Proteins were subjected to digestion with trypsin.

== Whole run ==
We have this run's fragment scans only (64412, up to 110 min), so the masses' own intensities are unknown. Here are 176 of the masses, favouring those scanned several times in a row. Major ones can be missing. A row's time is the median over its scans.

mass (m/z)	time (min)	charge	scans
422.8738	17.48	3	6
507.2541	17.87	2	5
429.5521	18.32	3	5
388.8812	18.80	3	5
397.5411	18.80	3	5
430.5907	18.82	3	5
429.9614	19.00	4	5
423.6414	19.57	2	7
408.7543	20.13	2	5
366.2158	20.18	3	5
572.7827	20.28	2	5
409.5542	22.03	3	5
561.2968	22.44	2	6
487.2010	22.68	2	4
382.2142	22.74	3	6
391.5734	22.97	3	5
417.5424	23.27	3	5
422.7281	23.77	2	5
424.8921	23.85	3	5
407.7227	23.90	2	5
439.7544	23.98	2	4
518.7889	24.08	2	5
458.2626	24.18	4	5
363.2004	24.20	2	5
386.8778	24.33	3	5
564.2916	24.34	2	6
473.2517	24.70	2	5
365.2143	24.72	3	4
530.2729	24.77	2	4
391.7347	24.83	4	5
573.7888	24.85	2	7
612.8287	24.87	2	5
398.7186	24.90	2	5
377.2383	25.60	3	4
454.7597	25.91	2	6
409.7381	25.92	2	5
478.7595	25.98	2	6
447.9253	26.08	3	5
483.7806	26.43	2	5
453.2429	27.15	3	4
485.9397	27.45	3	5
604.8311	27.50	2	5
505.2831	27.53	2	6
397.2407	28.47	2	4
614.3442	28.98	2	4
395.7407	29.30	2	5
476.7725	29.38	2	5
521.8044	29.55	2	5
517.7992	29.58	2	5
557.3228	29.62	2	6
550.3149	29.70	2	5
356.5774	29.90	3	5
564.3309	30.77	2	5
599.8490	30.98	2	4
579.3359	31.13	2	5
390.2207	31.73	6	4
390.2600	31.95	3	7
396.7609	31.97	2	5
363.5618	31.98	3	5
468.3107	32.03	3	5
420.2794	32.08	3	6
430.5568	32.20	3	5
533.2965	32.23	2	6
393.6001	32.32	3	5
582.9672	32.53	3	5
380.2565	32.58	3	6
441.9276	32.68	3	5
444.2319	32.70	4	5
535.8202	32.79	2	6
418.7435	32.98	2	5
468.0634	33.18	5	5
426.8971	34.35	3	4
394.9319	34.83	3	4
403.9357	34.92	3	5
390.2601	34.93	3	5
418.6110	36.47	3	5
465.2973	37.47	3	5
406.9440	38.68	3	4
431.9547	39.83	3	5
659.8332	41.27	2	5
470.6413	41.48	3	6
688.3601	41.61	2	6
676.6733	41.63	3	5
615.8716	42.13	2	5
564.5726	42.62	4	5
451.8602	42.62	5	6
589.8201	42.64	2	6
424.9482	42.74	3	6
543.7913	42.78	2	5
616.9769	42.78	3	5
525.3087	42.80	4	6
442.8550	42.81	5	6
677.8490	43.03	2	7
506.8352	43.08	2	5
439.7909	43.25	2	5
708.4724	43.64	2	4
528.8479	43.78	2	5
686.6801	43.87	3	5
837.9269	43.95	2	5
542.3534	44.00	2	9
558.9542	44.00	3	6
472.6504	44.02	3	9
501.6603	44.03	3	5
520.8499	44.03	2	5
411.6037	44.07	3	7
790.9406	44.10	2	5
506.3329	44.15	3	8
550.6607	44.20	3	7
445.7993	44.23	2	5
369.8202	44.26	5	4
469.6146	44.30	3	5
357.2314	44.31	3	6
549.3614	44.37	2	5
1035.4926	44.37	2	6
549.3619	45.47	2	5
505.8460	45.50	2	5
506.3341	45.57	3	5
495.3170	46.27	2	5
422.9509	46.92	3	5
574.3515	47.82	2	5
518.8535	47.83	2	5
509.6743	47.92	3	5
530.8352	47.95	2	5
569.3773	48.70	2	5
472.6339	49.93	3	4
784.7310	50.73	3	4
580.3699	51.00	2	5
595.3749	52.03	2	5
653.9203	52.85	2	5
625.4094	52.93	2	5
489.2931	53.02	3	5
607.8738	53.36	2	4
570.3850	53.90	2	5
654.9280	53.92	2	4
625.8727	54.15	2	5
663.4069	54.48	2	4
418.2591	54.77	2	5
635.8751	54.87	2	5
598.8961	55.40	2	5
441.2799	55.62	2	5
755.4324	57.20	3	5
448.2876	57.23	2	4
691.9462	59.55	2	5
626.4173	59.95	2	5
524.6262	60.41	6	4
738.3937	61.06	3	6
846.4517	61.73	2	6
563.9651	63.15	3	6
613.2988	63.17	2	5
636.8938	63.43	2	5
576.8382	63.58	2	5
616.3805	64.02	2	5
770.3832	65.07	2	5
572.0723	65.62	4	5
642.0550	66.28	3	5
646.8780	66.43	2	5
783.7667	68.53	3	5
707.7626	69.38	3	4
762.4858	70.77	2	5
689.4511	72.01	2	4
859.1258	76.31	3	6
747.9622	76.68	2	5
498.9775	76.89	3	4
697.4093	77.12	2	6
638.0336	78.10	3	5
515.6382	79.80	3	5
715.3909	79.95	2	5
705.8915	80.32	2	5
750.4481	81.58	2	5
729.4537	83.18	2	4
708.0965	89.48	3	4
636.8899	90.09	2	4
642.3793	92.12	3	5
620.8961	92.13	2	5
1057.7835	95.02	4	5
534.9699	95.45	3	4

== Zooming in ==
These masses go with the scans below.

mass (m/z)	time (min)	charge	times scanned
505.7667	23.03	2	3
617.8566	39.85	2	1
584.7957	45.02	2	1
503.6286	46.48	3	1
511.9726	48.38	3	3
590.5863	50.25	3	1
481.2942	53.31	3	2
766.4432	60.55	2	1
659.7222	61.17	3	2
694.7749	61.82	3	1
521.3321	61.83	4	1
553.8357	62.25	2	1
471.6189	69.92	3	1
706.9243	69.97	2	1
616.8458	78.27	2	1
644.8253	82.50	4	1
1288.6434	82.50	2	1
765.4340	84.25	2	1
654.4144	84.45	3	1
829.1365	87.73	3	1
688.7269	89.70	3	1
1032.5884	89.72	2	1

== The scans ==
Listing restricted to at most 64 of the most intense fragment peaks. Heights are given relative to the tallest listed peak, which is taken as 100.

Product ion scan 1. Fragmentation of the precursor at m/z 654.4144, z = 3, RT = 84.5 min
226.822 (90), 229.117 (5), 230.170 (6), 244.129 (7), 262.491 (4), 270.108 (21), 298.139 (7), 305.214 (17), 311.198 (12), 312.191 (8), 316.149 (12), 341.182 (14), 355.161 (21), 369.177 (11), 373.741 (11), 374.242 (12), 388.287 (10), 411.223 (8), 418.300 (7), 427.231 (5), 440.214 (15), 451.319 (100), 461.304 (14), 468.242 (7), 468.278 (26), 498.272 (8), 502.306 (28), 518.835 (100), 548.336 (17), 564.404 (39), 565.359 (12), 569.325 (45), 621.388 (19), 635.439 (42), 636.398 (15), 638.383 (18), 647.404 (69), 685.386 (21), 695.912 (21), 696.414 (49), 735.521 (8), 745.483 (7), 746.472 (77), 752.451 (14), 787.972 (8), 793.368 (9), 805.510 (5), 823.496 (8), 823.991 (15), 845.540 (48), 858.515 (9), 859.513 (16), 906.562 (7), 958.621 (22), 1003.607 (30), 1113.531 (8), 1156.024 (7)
ID: [TMTpro]-GVSVVVLPGDVALK[TMTpro]
Confidence in the match: 0.99
Alternative assignments: nothing close
Annotated peaks:
- 270.108: PGD internal
- 305.214: tag ion
- 369.177: PGDV internal
- 440.214: PGDVA internal
- 451.319: y1
- 461.304: b2
- 502.306: y7^2
- 548.336: b3
- 564.404: y2
- 635.439: y3
- 647.404: b4
- 746.472: b5
- 845.540: b6
- 906.562: y6
- 958.621: b7
- 1003.607: y7

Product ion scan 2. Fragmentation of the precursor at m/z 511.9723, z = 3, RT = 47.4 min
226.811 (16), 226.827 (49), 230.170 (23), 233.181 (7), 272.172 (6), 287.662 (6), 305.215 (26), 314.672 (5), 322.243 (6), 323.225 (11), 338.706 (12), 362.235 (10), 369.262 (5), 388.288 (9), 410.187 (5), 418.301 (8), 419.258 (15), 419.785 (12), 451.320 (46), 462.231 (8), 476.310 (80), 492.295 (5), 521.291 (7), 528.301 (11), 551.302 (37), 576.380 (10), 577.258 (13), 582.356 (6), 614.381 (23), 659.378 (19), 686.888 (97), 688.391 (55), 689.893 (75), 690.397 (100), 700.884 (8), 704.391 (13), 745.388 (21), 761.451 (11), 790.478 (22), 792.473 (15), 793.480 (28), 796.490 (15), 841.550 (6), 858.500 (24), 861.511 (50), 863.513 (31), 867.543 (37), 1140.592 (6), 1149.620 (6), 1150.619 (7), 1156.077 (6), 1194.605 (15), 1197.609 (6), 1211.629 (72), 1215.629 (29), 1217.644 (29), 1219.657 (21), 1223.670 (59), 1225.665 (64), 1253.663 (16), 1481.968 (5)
ID: [TMTpro]-NTRPFYK[TMTpro]
Confidence in the match: 0.80
Alternative assignments: nothing close
Annotated peaks:
- 305.215: tag ion
- 338.706: b3^2
- 419.258: b1
- 451.320: y1
- 614.381: y2
- 659.378: b3-NH3
- 761.451: y3
- 858.500: y4

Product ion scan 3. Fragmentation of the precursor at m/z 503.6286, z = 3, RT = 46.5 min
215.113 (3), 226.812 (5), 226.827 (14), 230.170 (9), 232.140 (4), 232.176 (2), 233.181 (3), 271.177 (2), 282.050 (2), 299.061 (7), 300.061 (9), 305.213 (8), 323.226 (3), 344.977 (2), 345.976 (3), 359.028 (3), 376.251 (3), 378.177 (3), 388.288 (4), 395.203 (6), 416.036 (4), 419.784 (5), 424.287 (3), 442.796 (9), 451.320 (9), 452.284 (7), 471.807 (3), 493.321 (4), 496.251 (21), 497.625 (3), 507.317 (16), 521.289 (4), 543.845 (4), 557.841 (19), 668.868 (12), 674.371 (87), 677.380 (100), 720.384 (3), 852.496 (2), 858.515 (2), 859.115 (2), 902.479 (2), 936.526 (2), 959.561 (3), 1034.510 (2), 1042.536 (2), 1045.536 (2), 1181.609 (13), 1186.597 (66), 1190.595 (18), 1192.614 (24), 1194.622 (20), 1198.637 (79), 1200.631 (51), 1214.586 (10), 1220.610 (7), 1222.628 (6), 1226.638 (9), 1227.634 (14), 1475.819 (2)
ID: [TMTpro]-FK[TMTpro]ETYGR
Confidence in the match: 0.90
Alternative assignments: nothing close
Annotated peaks:
- 215.113: y2-NH3
- 232.140: y2
- 305.213: tag ion
- 378.177: y3-NH3
- 395.203: y3
- 424.287: a1
- 442.796: b2^2
- 452.284: b1
- 496.251: y4
- 497.625: prec-H2O^3
- 507.317: b3^2
- 557.841: b4^2

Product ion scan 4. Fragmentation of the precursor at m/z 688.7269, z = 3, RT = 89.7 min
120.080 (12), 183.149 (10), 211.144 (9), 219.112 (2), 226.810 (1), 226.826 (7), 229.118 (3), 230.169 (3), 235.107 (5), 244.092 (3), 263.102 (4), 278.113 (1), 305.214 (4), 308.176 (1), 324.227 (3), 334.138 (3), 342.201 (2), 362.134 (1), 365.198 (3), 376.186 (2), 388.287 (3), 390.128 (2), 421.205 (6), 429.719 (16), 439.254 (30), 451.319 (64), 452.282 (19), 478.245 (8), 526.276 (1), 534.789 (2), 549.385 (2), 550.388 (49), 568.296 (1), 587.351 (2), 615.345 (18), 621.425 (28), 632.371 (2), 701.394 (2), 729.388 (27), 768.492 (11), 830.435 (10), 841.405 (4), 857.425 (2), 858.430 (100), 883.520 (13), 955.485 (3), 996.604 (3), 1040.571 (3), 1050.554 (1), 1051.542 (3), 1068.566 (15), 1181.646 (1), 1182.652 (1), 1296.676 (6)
ID: [TMTpro]-FYNEPLLDFAVK[TMTpro]
Confidence in the match: 0.99
Alternative assignments: nothing close
Annotated peaks:
- 120.080: imm F
- 183.149: PL-CO internal
- 211.144: PL internal
- 219.112: FA internal
- 229.118: LD internal
- 235.107: DF-CO internal
- 244.092: NE internal
- 263.102: DF internal
- 278.113: YN internal
- 305.214: tag ion
- 324.227: PLL internal
- 334.138: DFA internal
- 342.201: LLD internal
- 376.186: LDF internal
- 439.254: PLLD internal
- 451.319: y1
- 452.282: b1
- 550.388: y2
- 587.351: a2
- 615.345: b2
- 621.425: y3
- 701.394: a3
- 729.388: b3
- 768.492: y4
- 830.435: a4
- 841.405: b4-NH3
- 858.430: b4
- 883.520: y5
- 955.485: b5
- 996.604: y6
- 1040.571: a6
- 1050.554: b6-H2O
- 1051.542: b6-NH3
- 1068.566: b6
- 1181.646: b7
- 1182.652: b7+i
- 1296.676: b8

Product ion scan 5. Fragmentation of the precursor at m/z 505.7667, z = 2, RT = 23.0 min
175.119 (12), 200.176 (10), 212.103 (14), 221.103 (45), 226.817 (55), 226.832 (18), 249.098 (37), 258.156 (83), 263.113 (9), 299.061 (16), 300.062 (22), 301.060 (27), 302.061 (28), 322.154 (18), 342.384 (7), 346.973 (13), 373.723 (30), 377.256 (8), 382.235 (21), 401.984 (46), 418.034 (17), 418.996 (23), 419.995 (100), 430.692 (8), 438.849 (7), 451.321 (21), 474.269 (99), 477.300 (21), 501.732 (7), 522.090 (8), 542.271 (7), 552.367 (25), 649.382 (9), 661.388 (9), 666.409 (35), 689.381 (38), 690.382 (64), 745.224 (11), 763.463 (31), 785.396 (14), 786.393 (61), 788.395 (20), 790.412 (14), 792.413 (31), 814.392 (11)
ID: not identified

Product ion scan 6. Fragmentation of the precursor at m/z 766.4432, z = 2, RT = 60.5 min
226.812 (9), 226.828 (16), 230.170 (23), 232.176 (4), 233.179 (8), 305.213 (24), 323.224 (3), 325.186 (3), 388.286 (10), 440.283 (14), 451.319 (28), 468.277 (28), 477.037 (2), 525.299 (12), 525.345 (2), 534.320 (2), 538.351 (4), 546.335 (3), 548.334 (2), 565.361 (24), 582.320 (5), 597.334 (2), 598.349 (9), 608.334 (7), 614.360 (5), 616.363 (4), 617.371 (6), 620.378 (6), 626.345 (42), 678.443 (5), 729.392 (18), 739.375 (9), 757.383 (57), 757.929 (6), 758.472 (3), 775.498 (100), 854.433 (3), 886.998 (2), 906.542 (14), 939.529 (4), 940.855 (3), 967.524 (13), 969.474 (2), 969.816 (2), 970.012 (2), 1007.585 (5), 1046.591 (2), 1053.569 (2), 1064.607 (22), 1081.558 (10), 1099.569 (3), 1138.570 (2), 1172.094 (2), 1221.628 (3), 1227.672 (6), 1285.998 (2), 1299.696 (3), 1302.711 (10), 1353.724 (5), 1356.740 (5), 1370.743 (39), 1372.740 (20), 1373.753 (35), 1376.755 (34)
ID: [TMTpro]-YGTMPLNK[TMTpro]
Confidence in the match: 0.99
Alternative assignments: nothing close
Annotated peaks:
- 305.213: tag ion
- 325.186: PLN internal
- 440.283: a1
- 451.319: y1
- 468.277: b1
- 525.299: b2
- 548.334: y2-NH3
- 565.361: y2
- 598.349: a3
- 608.334: b3-H2O
- 626.345: b3
- 678.443: y3
- 729.392: a4
- 739.375: b4-H2O
- 757.383: b4
- 757.929: prec-NH3^2
- 758.472: y4-NH3
- 775.498: y4
- 854.433: b5
- 906.542: y5
- 939.529: a6
- 967.524: b6
- 1007.585: y6
- 1046.591: y7-H2O
- 1053.569: a7
- 1064.607: y7
- 1081.558: b7

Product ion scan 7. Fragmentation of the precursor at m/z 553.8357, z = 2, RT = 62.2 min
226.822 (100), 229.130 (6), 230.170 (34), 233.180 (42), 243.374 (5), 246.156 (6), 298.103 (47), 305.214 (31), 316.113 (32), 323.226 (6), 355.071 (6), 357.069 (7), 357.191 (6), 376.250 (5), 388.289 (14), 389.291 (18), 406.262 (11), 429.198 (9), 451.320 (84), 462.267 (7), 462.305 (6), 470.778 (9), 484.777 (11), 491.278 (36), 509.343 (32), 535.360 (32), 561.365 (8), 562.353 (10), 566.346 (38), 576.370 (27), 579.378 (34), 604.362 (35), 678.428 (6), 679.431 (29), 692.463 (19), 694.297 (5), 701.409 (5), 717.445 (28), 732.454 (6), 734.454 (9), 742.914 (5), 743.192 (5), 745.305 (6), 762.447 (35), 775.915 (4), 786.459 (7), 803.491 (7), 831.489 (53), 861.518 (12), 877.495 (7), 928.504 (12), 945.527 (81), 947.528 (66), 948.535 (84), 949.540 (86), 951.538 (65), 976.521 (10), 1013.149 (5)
ID: [TMTpro]-TLGWVAR
Confidence in the match: 0.25
Alternative assignments: nothing close
Annotated peaks:
- 229.130: y2-NH3
- 246.156: y2
- 305.214: tag ion
- 406.262: b1
- 576.370: b3
- 701.409: y6
- 734.454: a4
- 762.447: b4
- 861.518: b5
Likely interfering peptide: [TMTpro]-ADLLNHIQK[TMTpro] (3+, m/z 554.01): y1 451.320, b2 491.278, y2 579.378, b3 604.362, y3 692.463, b4 717.445, b5 831.489

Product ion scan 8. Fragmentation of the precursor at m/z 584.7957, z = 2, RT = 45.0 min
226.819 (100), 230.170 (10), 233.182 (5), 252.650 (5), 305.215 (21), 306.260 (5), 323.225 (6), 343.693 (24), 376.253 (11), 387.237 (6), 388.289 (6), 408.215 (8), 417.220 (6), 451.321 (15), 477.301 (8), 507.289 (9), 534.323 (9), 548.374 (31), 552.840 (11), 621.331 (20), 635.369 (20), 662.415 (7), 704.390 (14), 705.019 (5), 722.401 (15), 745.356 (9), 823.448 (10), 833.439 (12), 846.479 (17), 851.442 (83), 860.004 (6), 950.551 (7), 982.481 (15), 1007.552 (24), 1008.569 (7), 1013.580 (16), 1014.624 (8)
ID: [TMTpro]-ATGTSEMAP
Confidence in the match: 0.99
Alternative assignments: nothing close
Annotated peaks:
- 305.215: tag ion
- 376.253: b1
- 477.301: b2
- 534.323: b3
- 635.369: b4
- 704.390: b5-H2O
- 722.401: b5
- 823.448: a6
- 833.439: b6-H2O
- 851.442: b6
- 982.481: b7

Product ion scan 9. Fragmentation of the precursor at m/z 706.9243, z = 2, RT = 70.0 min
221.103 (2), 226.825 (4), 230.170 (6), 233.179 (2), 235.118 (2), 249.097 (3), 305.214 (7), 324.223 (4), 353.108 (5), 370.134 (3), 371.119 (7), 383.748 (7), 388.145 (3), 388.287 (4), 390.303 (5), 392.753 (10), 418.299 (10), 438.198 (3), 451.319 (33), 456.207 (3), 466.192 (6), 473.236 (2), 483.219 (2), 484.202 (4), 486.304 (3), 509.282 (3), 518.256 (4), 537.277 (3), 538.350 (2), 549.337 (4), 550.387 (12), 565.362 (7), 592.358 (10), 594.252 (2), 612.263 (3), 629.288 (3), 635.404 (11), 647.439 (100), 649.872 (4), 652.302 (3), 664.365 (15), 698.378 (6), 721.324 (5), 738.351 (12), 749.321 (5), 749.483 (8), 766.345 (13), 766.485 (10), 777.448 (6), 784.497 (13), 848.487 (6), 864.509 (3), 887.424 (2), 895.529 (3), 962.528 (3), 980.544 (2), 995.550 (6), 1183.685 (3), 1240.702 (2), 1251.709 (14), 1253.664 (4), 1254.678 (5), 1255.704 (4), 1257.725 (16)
ID: [TMTpro]-IMDLANK[TMTpro]
Confidence in the match: 0.99
Alternative assignments: nothing close
Annotated peaks:
- 305.214: tag ion
- 390.303: a1
- 418.299: b1
- 451.319: y1
- 549.337: b2
- 565.362: y2
- 664.365: b3
- 749.483: y4
- 777.448: b4
- 848.487: b5
- 864.509: y5
- 962.528: b6
- 995.550: y6

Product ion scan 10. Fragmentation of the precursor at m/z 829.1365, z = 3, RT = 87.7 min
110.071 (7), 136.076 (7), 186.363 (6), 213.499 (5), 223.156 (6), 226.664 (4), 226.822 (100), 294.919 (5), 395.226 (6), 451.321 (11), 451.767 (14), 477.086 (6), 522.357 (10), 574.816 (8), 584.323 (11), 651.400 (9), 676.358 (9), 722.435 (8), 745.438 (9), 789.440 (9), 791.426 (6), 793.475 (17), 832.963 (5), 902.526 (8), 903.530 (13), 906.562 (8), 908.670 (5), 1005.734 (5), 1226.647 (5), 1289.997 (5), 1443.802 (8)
ID: [TMTpro]-ENQILYTYLHLAAEAK[TMTpro]
Confidence in the match: 0.99
Alternative assignments: nothing close
Annotated peaks:
- 110.071: imm H
- 136.076: imm Y
- 451.321: y1
- 522.357: y2
- 651.400: y3
- 676.358: b3
- 722.435: y4
- 789.440: b4
- 793.475: y5
- 902.526: b5
- 906.562: y6

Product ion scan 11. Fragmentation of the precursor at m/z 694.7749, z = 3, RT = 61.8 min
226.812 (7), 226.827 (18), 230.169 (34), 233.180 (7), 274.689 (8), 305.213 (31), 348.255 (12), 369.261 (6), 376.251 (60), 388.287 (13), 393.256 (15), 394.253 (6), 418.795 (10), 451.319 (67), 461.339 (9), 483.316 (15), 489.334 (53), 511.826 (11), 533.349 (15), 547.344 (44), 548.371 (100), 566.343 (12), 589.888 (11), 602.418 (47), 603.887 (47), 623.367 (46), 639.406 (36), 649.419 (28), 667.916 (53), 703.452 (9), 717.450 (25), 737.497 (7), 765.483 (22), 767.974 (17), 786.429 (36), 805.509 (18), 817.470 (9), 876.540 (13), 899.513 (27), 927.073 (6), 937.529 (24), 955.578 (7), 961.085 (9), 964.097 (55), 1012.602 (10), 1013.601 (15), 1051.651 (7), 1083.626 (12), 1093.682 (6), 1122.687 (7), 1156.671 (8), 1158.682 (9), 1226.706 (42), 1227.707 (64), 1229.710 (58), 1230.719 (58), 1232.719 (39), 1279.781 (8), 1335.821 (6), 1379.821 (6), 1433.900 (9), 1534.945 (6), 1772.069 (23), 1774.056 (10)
ID: [TMTpro]-K[TMTpro]VEGALAGVTPK[TMTpro]
Confidence in the match: 0.99
Alternative assignments: nothing close
Annotated peaks:
- 274.689: y2^2
- 305.213: tag ion
- 369.261: b1^2
- 394.253: y5-H2O^2
- 418.795: b2^2
- 451.319: y1
- 483.316: b3^2
- 511.826: b4^2
- 547.344: b5^2
- 548.371: y2
- 603.887: b6^2
- 639.406: b7^2
- 649.419: y3
- 667.916: b8^2
- 717.450: b9^2
- 767.974: b10^2
- 805.509: y5
- 876.540: y6
- 1093.682: b5
- 1229.710: y10-NH3
- 1230.719: y10-NH3+i
- 1433.900: b9
- 1534.945: b10
Likely interfering peptide: [TMTpro]-AILYGDK[TMTpro] (2+, m/z 694.42): b2 489.334, y2 566.343, b3 602.418, y3 623.367, b4 765.483, y4 786.429, y5 899.513, b6 937.529, y6 1012.602

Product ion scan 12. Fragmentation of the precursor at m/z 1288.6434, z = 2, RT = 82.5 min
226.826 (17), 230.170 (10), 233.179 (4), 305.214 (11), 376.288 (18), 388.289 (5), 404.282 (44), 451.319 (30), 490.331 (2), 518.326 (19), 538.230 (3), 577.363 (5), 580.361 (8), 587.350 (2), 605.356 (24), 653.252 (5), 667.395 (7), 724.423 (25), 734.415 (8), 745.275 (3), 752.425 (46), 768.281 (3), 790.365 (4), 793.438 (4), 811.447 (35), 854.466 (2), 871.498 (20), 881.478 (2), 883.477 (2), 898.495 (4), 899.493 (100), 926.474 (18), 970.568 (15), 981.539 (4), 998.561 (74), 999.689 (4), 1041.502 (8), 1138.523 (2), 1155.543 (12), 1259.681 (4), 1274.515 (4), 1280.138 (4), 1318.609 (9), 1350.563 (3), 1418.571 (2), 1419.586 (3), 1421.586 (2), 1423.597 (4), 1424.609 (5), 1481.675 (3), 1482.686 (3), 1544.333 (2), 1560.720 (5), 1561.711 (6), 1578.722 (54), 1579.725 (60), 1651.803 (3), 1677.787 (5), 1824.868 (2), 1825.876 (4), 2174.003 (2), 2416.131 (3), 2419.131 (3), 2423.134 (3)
ID: [TMTpro]-VNSFFVPYYNDDSGSEK[TMTpro]
Confidence in the match: 0.99
Alternative assignments: nothing close
Annotated peaks:
- 305.214: tag ion
- 376.288: a1
- 404.282: b1
- 451.319: y1
- 490.331: a2
- 518.326: b2
- 538.230: PYYN internal
- 577.363: a3
- 580.361: y2
- 587.350: b3-H2O
- 605.356: b3
- 653.252: PYYND internal
- 667.395: y3
- 734.415: b4-H2O
- 752.425: b4
- 768.281: PYYNDD internal
- 793.438: y5-H2O
- 811.447: y5
- 871.498: a5
- 881.478: b5-H2O
- 899.493: b5
- 926.474: y6
- 970.568: a6
- 981.539: b6-NH3
- 998.561: b6
- 1041.502: y7
- 1138.523: y8-NH3
- 1155.543: y8
- 1280.138: prec-NH3^2
- 1318.609: y9
- 1481.675: y10
- 1482.686: y10+i
- 1560.720: y11-H2O
- 1561.711: y11-H2O+i
- 1578.722: y11
- 1579.725: y11+i
- 1677.787: y12
- 1824.868: y13
- 1825.876: y13+i

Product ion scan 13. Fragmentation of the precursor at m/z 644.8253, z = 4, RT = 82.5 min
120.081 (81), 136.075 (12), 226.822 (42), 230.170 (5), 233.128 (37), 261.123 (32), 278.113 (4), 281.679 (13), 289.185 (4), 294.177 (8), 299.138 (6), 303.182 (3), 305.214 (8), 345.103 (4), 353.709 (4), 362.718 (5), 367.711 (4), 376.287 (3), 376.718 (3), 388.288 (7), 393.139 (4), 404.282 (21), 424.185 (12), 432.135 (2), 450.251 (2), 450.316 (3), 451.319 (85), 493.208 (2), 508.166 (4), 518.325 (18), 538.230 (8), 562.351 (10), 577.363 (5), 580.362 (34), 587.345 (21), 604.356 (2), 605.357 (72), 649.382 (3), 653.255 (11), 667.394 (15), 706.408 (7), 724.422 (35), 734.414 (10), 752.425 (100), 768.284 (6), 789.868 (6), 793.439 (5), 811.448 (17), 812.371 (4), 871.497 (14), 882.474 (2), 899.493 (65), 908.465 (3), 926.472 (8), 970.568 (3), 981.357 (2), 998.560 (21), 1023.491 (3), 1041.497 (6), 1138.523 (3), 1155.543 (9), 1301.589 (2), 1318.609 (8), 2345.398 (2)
Same neutral mass as scan 12, in a different charge state and at about the same time. The peaks in common include that scan's y1, y2, y3, y5, y6, y7, y8 and y9.
ID: [TMTpro]-VNSFFVPYYNDDSGSEK[TMTpro]
Confidence in the match: 0.99
Alternative assignments: nothing close
Annotated peaks:
- 120.081: imm F
- 136.075: imm Y
- 233.128: PY-CO internal
- 261.123: PY internal
- 278.113: YN internal
- 281.679: y2-H2O^2
- 305.214: tag ion
- 345.103: NDD internal
- 353.709: y4-H2O^2
- 376.287: a1
- 393.139: YND internal
- 404.282: b1
- 424.185: PYY internal
- 432.135: NDDS internal
- 451.319: y1
- 508.166: YNDD internal
- 518.325: b2
- 538.230: PYYN internal
- 562.351: y2-H2O
- 577.363: a3
- 580.362: y2
- 587.345: b3-H2O
- 605.357: b3
- 649.382: y3-H2O
- 653.255: PYYND internal
- 667.394: y3
- 706.408: y4-H2O
- 724.422: y4
- 734.414: b4-H2O
- 752.425: b4
- 768.284: PYYNDD internal
- 789.868: y11^2
- 793.439: y5-H2O
- 811.448: y5
- 871.497: a5
- 882.474: b5-NH3
- 899.493: b5
- 908.465: y6-H2O
- 926.472: y6
- 970.568: a6
- 998.560: b6
- 1023.491: y7-H2O
- 1041.497: y7
- 1138.523: y8-NH3
- 1155.543: y8
- 1301.589: y9-NH3
- 1318.609: y9

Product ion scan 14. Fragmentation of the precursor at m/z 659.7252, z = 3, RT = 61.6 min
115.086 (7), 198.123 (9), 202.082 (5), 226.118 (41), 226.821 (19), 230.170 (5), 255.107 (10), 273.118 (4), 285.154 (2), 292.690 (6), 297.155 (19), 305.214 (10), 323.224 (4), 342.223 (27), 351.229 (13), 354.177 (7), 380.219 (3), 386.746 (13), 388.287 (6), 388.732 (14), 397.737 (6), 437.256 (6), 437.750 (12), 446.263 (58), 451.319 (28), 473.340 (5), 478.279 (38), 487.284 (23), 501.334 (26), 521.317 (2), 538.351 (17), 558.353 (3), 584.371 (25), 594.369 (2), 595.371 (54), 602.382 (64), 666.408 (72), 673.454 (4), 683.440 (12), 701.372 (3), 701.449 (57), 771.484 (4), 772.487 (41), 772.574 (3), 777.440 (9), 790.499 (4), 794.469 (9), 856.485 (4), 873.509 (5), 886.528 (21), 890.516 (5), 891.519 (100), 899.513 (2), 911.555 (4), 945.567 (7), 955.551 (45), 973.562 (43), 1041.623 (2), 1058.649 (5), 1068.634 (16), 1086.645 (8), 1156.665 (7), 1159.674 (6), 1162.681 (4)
ID: [TMTpro]-PVTVANSIPQAGSK[TMTpro]
Confidence in the match: 0.99
Alternative assignments: nothing close
Annotated peaks:
- 198.123: PQ-CO internal
- 202.082: NS internal
- 226.118: PQ internal
- 255.107: ANS-H2O internal
- 273.118: ANS internal
- 285.154: VAN internal
- 297.155: PQA internal
- 305.214: tag ion
- 354.177: PQAG internal
- 388.732: y5-H2O^2
- 397.737: y5^2
- 437.256: y6-H2O^2
- 437.750: y6-NH3^2
- 446.263: y6^2
- 451.319: y1
- 473.340: a2
- 501.334: b2
- 538.351: y2
- 584.371: b3-H2O
- 595.371: y3
- 602.382: b3
- 666.408: y4
- 673.454: a4
- 683.440: b4-H2O
- 701.449: b4
- 772.487: b5
- 777.440: y5-NH3
- 794.469: y5
- 873.509: y6-H2O
- 886.528: b6
- 891.519: y6
- 945.567: a7
- 955.551: b7-H2O
- 973.562: b7
- 1058.649: a8
- 1068.634: b8-H2O
- 1086.645: b8

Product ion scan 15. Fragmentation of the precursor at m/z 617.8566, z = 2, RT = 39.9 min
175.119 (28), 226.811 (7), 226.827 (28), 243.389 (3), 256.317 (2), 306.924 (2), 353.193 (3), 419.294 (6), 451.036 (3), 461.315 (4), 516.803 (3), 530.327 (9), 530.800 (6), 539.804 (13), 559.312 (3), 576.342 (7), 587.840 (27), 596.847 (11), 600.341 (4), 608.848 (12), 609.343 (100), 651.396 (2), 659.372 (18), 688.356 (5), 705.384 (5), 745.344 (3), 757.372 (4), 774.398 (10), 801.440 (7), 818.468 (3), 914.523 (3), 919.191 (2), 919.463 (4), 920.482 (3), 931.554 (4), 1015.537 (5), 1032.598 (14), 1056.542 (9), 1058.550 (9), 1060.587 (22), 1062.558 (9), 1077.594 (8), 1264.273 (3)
ID: [TMTpro]-RDELLER
Confidence in the match: 0.99
Alternative assignments: nothing close
Annotated peaks:
- 175.119: y1
- 461.315: b1
- 530.327: y4
- 530.800: b6^2
- 559.312: b2-NH3
- 576.342: b2
- 608.848: prec-H2O^2
- 609.343: prec-NH3^2
- 659.372: y5
- 688.356: b3-NH3
- 705.384: b3
- 757.372: y6-NH3
- 774.398: y6
- 801.440: b4-NH3
- 818.468: b4
- 914.523: b5-NH3
- 931.554: b5
- 1032.598: a6
- 1060.587: b6

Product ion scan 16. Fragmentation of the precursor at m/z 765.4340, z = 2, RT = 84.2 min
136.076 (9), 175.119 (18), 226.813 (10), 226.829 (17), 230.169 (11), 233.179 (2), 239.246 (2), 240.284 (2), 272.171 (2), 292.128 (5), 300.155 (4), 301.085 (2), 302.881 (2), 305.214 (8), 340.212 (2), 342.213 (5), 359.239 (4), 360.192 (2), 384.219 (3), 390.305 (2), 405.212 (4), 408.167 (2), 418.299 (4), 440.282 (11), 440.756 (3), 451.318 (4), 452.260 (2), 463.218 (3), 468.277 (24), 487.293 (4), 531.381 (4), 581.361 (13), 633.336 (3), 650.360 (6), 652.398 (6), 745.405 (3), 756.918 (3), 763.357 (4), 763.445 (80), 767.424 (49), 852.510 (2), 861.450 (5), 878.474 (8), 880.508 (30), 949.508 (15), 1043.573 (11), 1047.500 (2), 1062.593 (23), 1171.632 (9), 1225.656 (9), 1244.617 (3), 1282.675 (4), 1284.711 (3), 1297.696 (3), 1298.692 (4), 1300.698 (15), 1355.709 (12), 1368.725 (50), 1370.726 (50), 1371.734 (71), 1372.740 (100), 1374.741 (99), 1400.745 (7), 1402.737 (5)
ID: [TMTpro]-YLADIYQLAR
Confidence in the match: 0.99
Alternative assignments: nothing close
Annotated peaks:
- 136.076: imm Y
- 175.119: y1
- 300.155: LAD internal
- 305.214: tag ion
- 342.213: y3-NH3
- 359.239: y3
- 405.212: IYQ internal
- 440.282: a1
- 463.218: ADIY internal
- 468.277: b1
- 487.293: y4
- 581.361: b2
- 633.336: y5-NH3
- 650.360: y5
- 652.398: b3
- 756.918: prec-NH3^2
- 763.445: y6
- 767.424: b4
- 852.510: a5
- 861.450: y7-NH3
- 878.474: y7
- 880.508: b5
- 949.508: y8
- 1043.573: b6
- 1062.593: y9
- 1171.632: b7
- 1284.711: b8

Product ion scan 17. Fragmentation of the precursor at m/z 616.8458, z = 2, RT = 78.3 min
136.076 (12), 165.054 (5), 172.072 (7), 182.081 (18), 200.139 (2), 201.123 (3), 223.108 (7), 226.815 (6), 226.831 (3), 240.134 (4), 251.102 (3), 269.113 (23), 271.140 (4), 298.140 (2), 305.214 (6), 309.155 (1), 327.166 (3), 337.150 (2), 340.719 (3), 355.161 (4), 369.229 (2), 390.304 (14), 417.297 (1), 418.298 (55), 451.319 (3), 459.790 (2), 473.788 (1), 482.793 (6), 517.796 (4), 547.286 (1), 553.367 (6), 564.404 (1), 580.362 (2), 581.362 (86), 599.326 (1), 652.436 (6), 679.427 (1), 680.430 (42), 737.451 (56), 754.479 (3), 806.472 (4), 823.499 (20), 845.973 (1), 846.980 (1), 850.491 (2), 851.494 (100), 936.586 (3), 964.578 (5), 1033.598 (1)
ID: [TMTpro]-IYVGNLSY
Confidence in the match: 0.85
Alternative assignments: [TMTpro]-LYVGNLSY, 0.15
The I/L forms fit the peaks equally well.
Annotated peaks (top candidate):
- 136.076: imm Y
- 172.072: GN internal
- 182.081: y1
- 201.123: LS internal
- 251.102: y2-H2O
- 269.113: y2
- 271.140: VGN internal
- 305.214: tag ion
- 390.304: a1
- 418.298: b1
- 553.367: a2
- 581.362: b2
- 652.436: a3
- 680.430: b3
- 737.451: b4
- 823.499: a5
- 851.494: b5
- 936.586: a6
- 964.578: b6
- 1033.598: b7-H2O

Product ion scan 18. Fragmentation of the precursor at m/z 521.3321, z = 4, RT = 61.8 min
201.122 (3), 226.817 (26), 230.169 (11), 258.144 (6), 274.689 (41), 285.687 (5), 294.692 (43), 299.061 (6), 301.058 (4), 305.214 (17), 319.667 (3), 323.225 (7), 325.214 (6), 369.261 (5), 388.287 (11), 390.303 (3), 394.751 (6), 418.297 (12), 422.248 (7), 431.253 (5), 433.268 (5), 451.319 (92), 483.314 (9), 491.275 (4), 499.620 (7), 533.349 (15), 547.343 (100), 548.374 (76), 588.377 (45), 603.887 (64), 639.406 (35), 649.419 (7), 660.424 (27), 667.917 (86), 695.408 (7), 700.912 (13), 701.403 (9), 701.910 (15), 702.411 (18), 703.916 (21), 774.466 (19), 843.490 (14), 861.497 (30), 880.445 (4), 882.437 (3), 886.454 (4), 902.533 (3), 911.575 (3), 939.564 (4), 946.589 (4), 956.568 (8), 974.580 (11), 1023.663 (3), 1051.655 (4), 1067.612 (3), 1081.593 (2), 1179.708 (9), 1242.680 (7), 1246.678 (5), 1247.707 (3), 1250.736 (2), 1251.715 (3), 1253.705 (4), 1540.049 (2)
The same neutral mass as scan 11, at another charge and at about the same time. The peaks in common include scan 11's b5^2, b6^2, b7^2, b8^2, y1, y2, y2^2 and y3.
ID: [TMTpro]-K[TMTpro]VEGALAGVTPK[TMTpro]
Confidence in the match: 0.99
Alternative assignments: nothing close
Annotated peaks:
- 201.122: VT internal
- 258.144: GVT internal
- 274.689: y2^2
- 305.214: tag ion
- 325.214: y3^2
- 369.261: b1^2
- 451.319: y1
- 483.314: b3^2
- 547.343: b5^2
- 548.374: y2
- 603.887: b6^2
- 639.406: b7^2
- 649.419: y3
- 667.917: b8^2
Likely interfering peptide: [TMTpro]-LELNSLHK[TMTpro] (3+, m/z 521.32): y2 588.377, b3 660.424, b4 774.466, b5 861.497, y5 902.533, b6 974.580

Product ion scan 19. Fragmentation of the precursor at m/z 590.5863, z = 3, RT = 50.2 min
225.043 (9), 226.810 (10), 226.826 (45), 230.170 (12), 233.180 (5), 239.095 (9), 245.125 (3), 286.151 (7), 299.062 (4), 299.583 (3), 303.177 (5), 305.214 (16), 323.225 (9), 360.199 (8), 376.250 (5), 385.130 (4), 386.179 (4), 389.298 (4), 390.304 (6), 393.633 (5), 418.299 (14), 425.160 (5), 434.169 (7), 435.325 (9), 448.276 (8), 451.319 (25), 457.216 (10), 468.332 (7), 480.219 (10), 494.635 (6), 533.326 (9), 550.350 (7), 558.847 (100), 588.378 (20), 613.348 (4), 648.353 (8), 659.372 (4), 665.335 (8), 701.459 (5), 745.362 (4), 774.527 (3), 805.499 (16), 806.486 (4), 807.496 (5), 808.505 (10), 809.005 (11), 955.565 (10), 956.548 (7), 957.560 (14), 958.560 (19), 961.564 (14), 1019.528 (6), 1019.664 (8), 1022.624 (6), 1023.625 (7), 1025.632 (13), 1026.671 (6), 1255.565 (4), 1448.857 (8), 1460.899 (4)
ID: none found

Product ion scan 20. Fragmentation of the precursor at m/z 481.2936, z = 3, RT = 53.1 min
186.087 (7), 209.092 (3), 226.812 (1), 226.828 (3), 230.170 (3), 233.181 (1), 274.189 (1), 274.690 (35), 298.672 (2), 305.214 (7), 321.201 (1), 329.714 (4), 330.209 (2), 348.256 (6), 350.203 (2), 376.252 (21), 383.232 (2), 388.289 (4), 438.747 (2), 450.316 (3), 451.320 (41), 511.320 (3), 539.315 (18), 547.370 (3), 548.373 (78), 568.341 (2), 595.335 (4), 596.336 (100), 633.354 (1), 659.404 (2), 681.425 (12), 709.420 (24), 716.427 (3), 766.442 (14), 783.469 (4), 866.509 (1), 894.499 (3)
ID: [TMTpro]-AYGLGQPK[TMTpro]
Confidence in the match: 0.99
Alternative assignments: nothing close
Annotated peaks:
- 186.087: GQ internal
- 274.690: y2^2
- 305.214: tag ion
- 330.209: y3-NH3^2
- 348.256: a1
- 376.252: b1
- 451.320: y1
- 511.320: a2
- 539.315: b2
- 548.373: y2
- 568.341: a3
- 596.336: b3
- 659.404: y3-NH3
- 681.425: a4
- 709.420: b4
- 716.427: y4-NH3
- 766.442: b5
- 866.509: a6
- 894.499: b6

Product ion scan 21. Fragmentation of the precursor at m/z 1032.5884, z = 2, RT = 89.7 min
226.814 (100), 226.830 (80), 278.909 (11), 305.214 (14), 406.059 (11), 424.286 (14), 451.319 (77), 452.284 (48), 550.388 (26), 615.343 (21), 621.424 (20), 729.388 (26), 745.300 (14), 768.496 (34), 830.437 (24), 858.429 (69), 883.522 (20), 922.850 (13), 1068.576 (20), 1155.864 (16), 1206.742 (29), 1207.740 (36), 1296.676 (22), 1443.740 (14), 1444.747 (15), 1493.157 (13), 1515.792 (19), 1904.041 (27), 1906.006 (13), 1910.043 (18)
Same neutral mass as scan 4, in a different charge state and at about the same time. Shared peaks include scan 4's b4, b6, b8, y1, y2, y3, y4 and y5.
ID: [TMTpro]-FYNEPLLDFAVK[TMTpro]
Confidence in the match: 0.99
Alternative assignments: nothing close
Annotated peaks:
- 305.214: tag ion
- 424.286: a1
- 451.319: y1
- 452.284: b1
- 550.388: y2
- 615.343: b2
- 621.424: y3
- 729.388: b3
- 768.496: y4
- 830.437: a4
- 858.429: b4
- 883.522: y5
- 1068.576: b6
- 1206.742: y8
- 1207.740: y8+i
- 1296.676: b8
- 1443.740: b9
- 1444.747: b9+i

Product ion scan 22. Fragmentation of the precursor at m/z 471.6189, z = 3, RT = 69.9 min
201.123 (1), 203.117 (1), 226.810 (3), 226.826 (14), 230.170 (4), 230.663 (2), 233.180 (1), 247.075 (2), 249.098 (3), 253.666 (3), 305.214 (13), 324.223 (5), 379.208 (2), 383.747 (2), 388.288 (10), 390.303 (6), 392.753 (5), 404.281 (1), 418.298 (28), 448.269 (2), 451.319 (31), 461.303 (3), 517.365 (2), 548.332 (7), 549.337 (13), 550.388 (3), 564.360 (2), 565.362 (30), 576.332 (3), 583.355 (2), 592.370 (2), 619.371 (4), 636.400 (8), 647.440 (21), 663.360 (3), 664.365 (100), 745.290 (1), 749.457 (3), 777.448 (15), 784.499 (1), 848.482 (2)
The same neutral mass as scan 9, in a different charge state and at about the same time. The peaks in common include scan 9's b1, b2, b3, b4, b5, y1 and y2.
ID: [TMTpro]-IMDLANK[TMTpro]
Confidence in the match: 0.99
Alternative assignments: nothing close
Annotated peaks:
- 247.075: MD internal
- 305.214: tag ion
- 390.303: a1
- 418.298: b1
- 451.319: y1
- 548.332: y2-NH3
- 549.337: b2
- 565.362: y2
- 619.371: y3-NH3
- 636.400: y3
- 664.365: b3
- 749.457: a4
- 777.448: b4
- 848.482: b5

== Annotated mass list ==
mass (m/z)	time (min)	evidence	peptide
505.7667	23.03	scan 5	no label
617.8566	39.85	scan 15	[TMTpro]-RDELLER
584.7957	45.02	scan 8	[TMTpro]-ATGTSEMAP
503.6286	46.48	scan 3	[TMTpro]-FK[TMTpro]ETYGR
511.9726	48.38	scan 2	[TMTpro]-NTRPFYK[TMTpro] (uncertain)
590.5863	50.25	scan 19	no label
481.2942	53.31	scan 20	[TMTpro]-AYGLGQPK[TMTpro]
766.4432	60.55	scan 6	[TMTpro]-YGTMPLNK[TMTpro]
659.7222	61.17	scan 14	[TMTpro]-PVTVANSIPQAGSK[TMTpro]
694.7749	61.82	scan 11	[TMTpro]-K[TMTpro]VEGALAGVTPK[TMTpro]
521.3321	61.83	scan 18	[TMTpro]-K[TMTpro]VEGALAGVTPK[TMTpro]
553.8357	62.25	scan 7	[TMTpro]-TLGWVAR (only a guess)
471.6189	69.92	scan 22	[TMTpro]-IMDLANK[TMTpro]
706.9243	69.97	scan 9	[TMTpro]-IMDLANK[TMTpro]
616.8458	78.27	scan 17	[TMTpro]-IYVGNLSY
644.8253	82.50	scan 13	[TMTpro]-VNSFFVPYYNDDSGSEK[TMTpro]
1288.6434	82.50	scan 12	[TMTpro]-VNSFFVPYYNDDSGSEK[TMTpro]
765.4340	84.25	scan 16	[TMTpro]-YLADIYQLAR
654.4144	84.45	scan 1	[TMTpro]-GVSVVVLPGDVALK[TMTpro]
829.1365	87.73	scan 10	[TMTpro]-ENQILYTYLHLAAEAK[TMTpro]
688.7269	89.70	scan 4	[TMTpro]-FYNEPLLDFAVK[TMTpro]
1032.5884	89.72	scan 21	[TMTpro]-FYNEPLLDFAVK[TMTpro]